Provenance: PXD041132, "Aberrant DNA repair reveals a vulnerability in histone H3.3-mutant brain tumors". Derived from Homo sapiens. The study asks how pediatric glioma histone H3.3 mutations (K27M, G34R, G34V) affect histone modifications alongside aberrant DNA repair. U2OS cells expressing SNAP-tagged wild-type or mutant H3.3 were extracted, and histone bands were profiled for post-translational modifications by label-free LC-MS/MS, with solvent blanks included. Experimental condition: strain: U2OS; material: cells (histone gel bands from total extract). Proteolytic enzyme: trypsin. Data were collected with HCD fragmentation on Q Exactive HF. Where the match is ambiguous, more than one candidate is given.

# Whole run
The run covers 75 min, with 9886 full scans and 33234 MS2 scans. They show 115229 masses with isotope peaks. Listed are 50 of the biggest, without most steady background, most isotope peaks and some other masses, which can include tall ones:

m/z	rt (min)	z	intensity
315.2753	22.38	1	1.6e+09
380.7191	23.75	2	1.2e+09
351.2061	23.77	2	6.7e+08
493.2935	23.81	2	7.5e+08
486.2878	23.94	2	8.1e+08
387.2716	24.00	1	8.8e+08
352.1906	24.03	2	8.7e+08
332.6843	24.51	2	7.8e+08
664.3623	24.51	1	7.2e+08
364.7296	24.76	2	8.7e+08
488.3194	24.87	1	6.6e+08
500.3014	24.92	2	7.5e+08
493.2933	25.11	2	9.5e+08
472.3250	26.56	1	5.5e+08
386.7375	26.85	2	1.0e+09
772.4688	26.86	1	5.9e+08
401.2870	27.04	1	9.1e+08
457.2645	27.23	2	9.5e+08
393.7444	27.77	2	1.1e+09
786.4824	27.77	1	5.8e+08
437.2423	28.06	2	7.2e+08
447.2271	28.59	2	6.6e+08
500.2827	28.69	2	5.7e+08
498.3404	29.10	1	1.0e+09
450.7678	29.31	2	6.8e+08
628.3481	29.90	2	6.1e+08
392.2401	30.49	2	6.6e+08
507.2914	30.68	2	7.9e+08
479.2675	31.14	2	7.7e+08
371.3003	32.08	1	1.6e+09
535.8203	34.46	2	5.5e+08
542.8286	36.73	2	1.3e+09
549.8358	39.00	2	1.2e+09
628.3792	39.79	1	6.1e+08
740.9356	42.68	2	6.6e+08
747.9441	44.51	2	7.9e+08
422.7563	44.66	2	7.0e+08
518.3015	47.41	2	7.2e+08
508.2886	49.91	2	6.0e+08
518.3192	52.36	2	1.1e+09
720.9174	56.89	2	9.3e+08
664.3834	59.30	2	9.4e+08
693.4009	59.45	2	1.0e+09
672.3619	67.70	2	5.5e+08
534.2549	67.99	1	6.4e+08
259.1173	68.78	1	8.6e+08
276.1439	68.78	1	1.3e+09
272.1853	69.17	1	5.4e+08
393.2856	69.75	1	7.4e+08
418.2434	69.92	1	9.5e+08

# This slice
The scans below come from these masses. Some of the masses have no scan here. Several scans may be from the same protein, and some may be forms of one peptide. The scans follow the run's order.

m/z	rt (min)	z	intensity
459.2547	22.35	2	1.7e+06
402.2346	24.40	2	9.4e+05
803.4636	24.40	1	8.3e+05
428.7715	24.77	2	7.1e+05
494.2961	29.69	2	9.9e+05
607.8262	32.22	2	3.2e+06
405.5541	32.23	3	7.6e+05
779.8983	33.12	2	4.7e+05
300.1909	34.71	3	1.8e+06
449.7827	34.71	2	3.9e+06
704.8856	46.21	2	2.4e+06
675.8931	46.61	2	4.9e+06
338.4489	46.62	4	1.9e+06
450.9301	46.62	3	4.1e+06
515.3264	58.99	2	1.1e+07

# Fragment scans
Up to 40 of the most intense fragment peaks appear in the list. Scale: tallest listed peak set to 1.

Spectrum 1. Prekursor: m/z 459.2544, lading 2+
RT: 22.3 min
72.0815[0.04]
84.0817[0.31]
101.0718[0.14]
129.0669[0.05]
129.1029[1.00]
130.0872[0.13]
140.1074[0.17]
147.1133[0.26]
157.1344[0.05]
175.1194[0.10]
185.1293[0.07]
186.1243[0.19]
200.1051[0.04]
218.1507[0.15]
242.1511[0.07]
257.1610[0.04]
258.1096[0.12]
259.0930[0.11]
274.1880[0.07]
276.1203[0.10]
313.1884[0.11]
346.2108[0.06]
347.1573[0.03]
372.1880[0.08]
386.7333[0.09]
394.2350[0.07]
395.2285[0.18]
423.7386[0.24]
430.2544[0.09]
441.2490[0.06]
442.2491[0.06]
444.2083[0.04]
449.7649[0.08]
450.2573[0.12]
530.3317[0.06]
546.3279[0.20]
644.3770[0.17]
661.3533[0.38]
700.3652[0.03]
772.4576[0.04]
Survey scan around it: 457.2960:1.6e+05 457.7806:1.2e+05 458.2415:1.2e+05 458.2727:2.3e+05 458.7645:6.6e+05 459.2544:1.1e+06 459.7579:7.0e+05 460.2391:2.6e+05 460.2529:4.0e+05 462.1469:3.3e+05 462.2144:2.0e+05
Candidate: AGKDSGK[Propionyl]AK
Confidence: 85%
Source protein: Histone H2A.Z (H2AZ1, P0C0S5) (or a close relative)
Matched peaks:
mz,ion
84.0817,imm. K-NH3
101.0718,a2
129.0669,b2
129.1029,y1-H2O
130.0872,y1-NH3
147.1133,y1
218.1507,y2
257.1610,b3
313.1884,int GK[Propionyl]A
372.1880,b4
395.2285,y7++
423.7386,y8++
444.2083,int DSGK[Propionyl]
450.2573,precursor-H2O++
546.3279,y5
661.3533,y6
700.3652,b7

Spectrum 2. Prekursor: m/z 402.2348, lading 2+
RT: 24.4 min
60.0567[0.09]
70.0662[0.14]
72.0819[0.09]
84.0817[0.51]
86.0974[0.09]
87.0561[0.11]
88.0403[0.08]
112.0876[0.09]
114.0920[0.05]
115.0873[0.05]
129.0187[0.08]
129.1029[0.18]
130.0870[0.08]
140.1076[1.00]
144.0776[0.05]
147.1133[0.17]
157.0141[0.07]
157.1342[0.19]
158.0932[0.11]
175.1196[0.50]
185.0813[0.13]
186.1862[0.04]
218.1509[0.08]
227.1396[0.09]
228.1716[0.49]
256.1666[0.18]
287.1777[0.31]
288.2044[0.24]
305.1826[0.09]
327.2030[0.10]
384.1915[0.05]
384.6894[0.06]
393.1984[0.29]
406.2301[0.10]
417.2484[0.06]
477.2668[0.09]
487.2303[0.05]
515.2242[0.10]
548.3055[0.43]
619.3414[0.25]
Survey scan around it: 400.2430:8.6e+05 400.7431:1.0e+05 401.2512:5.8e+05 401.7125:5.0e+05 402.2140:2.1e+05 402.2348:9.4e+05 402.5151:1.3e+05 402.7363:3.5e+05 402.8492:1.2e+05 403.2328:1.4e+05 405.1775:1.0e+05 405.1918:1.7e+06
Candidate: K[Propionyl]AAATSAK
Confidence: 85%
Source protein: Nucleolin (NCL, P19338)
Matched peaks:
mz,ion
84.0817,imm. K-NH3
129.1029,y1-H2O
130.0870,y1-NH3
147.1133,y1
157.1342,a1
218.1509,y2
228.1716,a2
256.1666,b2
305.1826,y3
327.2030,b3
406.2301,y4
477.2668,y5
548.3055,y6
619.3414,y7

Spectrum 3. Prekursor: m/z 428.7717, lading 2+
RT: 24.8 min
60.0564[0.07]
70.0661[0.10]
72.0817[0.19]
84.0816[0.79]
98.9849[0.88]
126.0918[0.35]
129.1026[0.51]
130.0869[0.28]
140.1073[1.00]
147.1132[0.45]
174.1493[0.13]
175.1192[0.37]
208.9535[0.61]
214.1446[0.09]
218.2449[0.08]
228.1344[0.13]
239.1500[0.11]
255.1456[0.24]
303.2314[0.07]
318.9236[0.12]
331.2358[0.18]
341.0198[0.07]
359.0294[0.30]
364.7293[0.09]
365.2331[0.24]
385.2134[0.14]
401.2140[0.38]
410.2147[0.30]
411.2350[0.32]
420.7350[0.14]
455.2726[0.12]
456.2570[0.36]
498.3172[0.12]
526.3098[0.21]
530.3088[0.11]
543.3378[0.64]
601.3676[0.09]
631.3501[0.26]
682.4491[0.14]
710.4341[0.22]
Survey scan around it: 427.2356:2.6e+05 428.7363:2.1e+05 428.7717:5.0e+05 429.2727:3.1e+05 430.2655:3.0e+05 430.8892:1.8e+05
Candidate: VRAQAK[Propionyl]K
Confidence: 90%
Source protein: SUMO-conjugating enzyme UBC9 (UBE2I, P63279)
Matched peaks:
mz,ion
72.0817,imm. V
84.0816,imm. K-NH3
129.1026,y1-H2O
130.0869,y1-NH3
147.1132,y1
239.1500,b2-NH3
255.1456,b5-NH3++
331.2358,y2
455.2726,b4
498.3172,a5
526.3098,b5
601.3676,y5
710.4341,b6

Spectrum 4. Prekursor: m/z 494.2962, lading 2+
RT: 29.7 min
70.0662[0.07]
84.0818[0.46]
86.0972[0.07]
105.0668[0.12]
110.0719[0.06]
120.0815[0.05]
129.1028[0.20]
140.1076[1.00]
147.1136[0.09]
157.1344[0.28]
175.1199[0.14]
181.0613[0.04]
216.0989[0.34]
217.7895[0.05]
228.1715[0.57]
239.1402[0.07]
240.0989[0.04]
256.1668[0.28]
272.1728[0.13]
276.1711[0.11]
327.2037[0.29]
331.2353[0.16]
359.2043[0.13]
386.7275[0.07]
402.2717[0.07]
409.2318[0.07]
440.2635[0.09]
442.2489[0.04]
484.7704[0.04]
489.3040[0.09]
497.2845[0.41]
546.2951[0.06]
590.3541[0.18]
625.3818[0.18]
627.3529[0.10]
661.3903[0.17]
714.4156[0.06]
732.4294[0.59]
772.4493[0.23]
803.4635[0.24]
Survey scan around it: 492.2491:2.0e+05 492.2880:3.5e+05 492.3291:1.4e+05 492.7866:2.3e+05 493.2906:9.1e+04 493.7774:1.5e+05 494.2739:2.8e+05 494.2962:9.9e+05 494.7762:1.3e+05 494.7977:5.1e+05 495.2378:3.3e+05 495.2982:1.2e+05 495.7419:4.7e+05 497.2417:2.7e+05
Compared with scan 2, this peptide measures about 184.12 Da heavier. Recurring here: scan 2's b2, b3 and y1. Moved by the same mass: scan 2's y2 to 402.2717 (y3 here), y3 to 489.3040 (y4 here), y4 to 590.3541 (y5 here), y5 to 661.3903 (y6 here), y6 to 732.4294 (y7 here).
Candidate: K[Propionyl]AAATSAK[Propionyl]K
Confidence: 85%
Source protein: Nucleolin (NCL, P19338)
Matched peaks:
mz,ion
84.0818,imm. K-NH3
129.1028,y1-H2O
147.1136,y1
157.1344,a1
228.1715,a2
239.1402,b2-NH3
256.1668,b2
327.2037,b3
331.2353,y2
402.2717,y3
489.3040,y4
590.3541,y5
661.3903,y6
714.4156,y7-H2O
732.4294,y7
803.4635,y8

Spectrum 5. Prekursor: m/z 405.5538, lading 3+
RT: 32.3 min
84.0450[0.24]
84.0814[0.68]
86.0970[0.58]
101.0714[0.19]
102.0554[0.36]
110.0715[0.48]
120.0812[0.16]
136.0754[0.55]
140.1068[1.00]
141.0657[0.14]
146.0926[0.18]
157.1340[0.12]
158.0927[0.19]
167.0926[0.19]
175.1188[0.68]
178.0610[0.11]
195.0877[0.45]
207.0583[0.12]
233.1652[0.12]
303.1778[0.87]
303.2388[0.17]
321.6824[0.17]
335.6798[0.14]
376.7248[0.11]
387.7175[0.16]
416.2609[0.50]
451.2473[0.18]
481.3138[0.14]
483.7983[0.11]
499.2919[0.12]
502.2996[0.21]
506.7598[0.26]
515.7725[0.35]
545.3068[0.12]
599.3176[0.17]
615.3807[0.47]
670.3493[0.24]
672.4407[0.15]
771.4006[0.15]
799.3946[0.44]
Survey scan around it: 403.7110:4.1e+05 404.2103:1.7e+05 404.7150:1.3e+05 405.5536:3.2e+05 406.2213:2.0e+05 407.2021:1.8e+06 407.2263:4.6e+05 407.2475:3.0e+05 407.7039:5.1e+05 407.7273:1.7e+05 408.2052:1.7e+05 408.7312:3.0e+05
Candidate: K[Propionyl]EREAELGAR
Confidence: 85%
Close rivals: [Propionyl]-KEREAELGAR (5%)
Source protein: Polyadenylate-binding protein 1 (PABPC1, P11940) (or a close relative)
Matched peaks under the best match:
mz,ion
84.0450,imm. E-H2O
86.0970,imm. L/I
102.0554,imm. E
157.1340,a1
158.0927,y1-NH3
175.1188,y1
303.1778,y3
335.6798,b5++
416.2609,y4
451.2473,y8++
506.7598,y9-H2O++
515.7725,y9++
545.3068,y5
599.3176,b4
670.3493,b5
771.4006,a6
799.3946,b6

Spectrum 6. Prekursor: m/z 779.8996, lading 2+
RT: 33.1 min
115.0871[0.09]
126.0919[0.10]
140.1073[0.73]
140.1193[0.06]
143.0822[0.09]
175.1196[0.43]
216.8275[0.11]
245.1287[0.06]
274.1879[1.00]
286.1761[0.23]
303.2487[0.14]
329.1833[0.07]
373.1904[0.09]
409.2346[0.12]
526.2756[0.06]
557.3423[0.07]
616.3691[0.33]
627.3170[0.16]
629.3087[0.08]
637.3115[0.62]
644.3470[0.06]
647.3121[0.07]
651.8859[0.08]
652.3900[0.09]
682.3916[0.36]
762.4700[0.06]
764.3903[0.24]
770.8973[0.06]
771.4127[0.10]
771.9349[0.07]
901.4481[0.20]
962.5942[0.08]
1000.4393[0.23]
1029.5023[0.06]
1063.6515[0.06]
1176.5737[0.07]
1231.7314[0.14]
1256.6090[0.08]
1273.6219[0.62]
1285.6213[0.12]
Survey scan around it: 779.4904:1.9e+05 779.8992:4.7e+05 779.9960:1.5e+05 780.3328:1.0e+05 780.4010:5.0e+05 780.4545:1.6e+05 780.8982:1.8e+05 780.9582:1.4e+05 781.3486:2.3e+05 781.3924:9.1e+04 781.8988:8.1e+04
Candidate: TK[Propionyl]PFQHHTHDVR
Confidence: 90%
Source protein: U3 small nucleolar RNA-associated protein 4 homolog (UTP4, Q969X6)
Matched peaks:
mz,ion
175.1196,y1
245.1287,int PF
274.1879,y2
286.1761,b2
373.1904,int PFQ
526.2756,y4
627.3170,y5
637.3115,y10++
647.3121,int PFQHH
764.3903,y6
770.8973,precursor-H2O++
901.4481,y7
1029.5023,y8
1176.5737,y9
1256.6090,y10-NH3
1273.6219,y10
1285.6213,b10

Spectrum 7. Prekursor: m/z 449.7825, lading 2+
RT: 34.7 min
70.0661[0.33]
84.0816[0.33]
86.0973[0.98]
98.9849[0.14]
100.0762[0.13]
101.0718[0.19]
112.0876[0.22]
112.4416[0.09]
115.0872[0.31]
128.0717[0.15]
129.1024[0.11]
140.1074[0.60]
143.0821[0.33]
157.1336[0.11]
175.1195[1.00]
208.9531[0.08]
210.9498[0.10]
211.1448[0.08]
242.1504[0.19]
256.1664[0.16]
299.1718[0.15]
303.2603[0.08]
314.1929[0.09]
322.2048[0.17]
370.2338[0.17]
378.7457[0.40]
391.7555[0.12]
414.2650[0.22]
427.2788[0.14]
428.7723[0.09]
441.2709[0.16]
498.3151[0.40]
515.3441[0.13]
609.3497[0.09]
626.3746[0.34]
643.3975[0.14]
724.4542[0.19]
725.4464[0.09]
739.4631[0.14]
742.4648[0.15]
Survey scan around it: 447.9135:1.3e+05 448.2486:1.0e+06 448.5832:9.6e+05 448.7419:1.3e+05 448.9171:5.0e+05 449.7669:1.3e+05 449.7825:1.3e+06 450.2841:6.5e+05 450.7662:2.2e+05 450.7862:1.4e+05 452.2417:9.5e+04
Candidate: AALQALRR
Confidence: 98%
Source protein: Charged multivesicular body protein 4a (CHMP4A, Q9BY43)
Matched peaks:
mz,ion
86.0973,imm. L/I
101.0718,imm. Q
112.0876,imm. R-NH3
115.0872,a2
143.0821,b2
175.1195,y1
242.1504,int LQ
256.1664,b3
314.1929,y2-NH3
322.2048,y5++
370.2338,y6-NH3++
378.7457,y6++
414.2650,y7++
427.2788,y3-NH3
441.2709,precursor-NH3++
498.3151,y4-NH3
515.3441,y4
626.3746,y5-NH3
643.3975,y5
724.4542,b7
739.4631,y6-NH3

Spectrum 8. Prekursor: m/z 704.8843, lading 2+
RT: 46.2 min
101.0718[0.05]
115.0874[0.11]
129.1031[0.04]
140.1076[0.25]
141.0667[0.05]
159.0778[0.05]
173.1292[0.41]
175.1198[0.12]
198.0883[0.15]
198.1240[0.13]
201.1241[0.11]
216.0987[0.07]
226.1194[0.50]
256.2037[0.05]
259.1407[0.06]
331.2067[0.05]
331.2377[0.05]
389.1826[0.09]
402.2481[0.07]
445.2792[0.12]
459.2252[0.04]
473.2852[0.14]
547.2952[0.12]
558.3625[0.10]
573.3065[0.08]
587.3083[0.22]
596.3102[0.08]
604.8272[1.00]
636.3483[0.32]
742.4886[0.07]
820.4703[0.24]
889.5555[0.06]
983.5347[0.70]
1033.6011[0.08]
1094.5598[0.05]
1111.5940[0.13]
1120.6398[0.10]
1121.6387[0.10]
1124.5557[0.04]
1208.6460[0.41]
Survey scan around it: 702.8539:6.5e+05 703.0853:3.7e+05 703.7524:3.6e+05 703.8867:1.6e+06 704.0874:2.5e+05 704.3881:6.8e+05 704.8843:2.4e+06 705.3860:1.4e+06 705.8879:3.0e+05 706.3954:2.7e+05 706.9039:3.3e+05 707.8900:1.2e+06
Candidate: TVPQYK[Propionyl]YAAGVR
Confidence: 90%
Source protein: Polyadenylate-binding protein 1 (PABPC1, P11940)
Matched peaks:
mz,ion
101.0718,imm. Q
173.1292,a2
175.1198,y1
198.1240,int PQ-CO
201.1241,b2
226.1194,int PQ
331.2067,y3
389.1826,int PQY
402.2481,y4
473.2852,y5
573.3065,int PQYK[Propionyl]
596.3102,y10-NH3++
604.8272,y10++
636.3483,y6
820.4703,y7
983.5347,y8
1094.5598,y9-NH3
1111.5940,y9
1208.6460,y10

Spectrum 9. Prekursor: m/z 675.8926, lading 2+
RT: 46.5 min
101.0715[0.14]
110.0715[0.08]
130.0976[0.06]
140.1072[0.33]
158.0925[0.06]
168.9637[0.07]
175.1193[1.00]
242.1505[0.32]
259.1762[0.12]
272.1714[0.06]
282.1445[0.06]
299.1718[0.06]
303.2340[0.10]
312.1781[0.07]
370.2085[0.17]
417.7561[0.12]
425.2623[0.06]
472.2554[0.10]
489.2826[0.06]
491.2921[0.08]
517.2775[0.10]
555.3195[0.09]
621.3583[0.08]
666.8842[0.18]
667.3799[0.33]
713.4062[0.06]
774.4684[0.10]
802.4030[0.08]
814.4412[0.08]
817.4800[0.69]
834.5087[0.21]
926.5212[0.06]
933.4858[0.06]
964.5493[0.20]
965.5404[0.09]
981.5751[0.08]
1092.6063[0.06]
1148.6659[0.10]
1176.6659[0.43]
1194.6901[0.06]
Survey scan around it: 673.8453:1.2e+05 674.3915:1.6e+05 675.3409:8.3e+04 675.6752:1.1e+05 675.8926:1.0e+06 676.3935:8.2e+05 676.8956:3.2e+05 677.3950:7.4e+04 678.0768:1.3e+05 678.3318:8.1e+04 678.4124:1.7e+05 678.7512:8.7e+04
Candidate: AGLQFPVGRIHR
Confidence: 99%
Source protein: Histone H2A.Z (H2AZ1, P0C0S5) (or a close relative)
Matched peaks:
mz,ion
101.0715,a2
110.0715,imm. H
158.0925,y1-NH3
175.1193,y1
242.1505,b3
299.1718,int GLQ
312.1781,y2
370.2085,b4
417.7561,y7++
425.2623,y3
472.2554,int QFPV
489.2826,a5
491.2921,y8++
517.2775,b5
555.3195,y9++
621.3583,y5-NH3
666.8842,precursor-H2O++
667.3799,precursor-NH3++
817.4800,y7-NH3
834.5087,y7
926.5212,b9
964.5493,y8-NH3
981.5751,y8
1092.6063,y9-NH3
1148.6659,a11
1176.6659,b11

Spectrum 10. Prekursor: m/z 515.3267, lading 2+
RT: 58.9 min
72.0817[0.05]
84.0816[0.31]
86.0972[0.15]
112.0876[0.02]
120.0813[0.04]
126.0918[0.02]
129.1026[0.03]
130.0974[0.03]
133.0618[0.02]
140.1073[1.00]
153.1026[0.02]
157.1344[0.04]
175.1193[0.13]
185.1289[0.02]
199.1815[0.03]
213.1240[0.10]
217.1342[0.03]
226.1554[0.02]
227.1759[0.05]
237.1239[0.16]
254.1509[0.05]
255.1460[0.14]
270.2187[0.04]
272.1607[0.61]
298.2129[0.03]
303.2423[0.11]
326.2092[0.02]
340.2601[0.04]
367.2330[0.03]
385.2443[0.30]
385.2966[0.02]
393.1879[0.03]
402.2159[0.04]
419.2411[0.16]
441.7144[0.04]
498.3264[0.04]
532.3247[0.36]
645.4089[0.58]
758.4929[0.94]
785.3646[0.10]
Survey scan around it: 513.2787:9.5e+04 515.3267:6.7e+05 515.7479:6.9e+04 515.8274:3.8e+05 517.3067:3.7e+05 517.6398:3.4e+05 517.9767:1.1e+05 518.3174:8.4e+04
Candidate: SK[Propionyl]LILFPR
Confidence: 90%
Source protein: Large ribosomal subunit protein eL13 (RPL13, P26373)
Matched peaks:
mz,ion
86.0972,imm. L/I
112.0876,imm. R-NH3
120.0813,imm. F
175.1193,y1
199.1815,int LI-CO
227.1759,int LI
254.1509,b2-H2O
255.1460,y2-NH3
270.2187,int K[Propionyl]L-CO
272.1607,b2
298.2129,int K[Propionyl]L
340.2601,int LIL
367.2330,b3-H2O
385.2443,b3
402.2159,y3-NH3
419.2411,y3
498.3264,b4
532.3247,y4
645.4089,y5

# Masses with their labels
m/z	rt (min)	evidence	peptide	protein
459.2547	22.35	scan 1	AGKDSGK[Propionyl]AK	H2AZ1 (or a close relative)
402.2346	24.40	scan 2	K[Propionyl]AAATSAK	NCL
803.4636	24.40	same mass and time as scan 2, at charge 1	K[Propionyl]AAATSAK	NCL
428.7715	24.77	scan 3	VRAQAK[Propionyl]K	UBE2I
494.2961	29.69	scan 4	K[Propionyl]AAATSAK[Propionyl]K	NCL
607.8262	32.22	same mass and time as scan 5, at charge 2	K[Propionyl]EREAELGAR (site uncertain)	PABPC1 (or a close relative)
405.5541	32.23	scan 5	K[Propionyl]EREAELGAR (site uncertain)	PABPC1 (or a close relative)
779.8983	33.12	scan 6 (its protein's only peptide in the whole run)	TK[Propionyl]PFQHHTHDVR	UTP4 (rests on one peptide)
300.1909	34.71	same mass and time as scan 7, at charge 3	AALQALRR	CHMP4A
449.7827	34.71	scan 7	AALQALRR	CHMP4A
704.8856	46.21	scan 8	TVPQYK[Propionyl]YAAGVR	PABPC1
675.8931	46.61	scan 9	AGLQFPVGRIHR	H2AZ1 (or a close relative)
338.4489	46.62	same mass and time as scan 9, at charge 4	AGLQFPVGRIHR	H2AZ1 (or a close relative)
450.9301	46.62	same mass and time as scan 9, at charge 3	AGLQFPVGRIHR	H2AZ1 (or a close relative)
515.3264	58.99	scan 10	SK[Propionyl]LILFPR	RPL13

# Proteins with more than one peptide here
- Scans 1 and 9: 2 peptides of Histone H2A.Z (H2AZ1, P0C0S5). These scans cover residues 6-14 and 24-35 of its 128 residues. Each could also come from a close relative.
- Scans 2 and 4: 2 peptides of Nucleolin (NCL, P19338). These scans cover residues 55-63 of its 710 residues.
- Scans 5 and 8: 2 peptides of Polyadenylate-binding protein 1 (PABPC1, P11940). These scans cover residues 177-186 and 507-518 of its 636 residues. 1 of the peptides could also come from a close relative.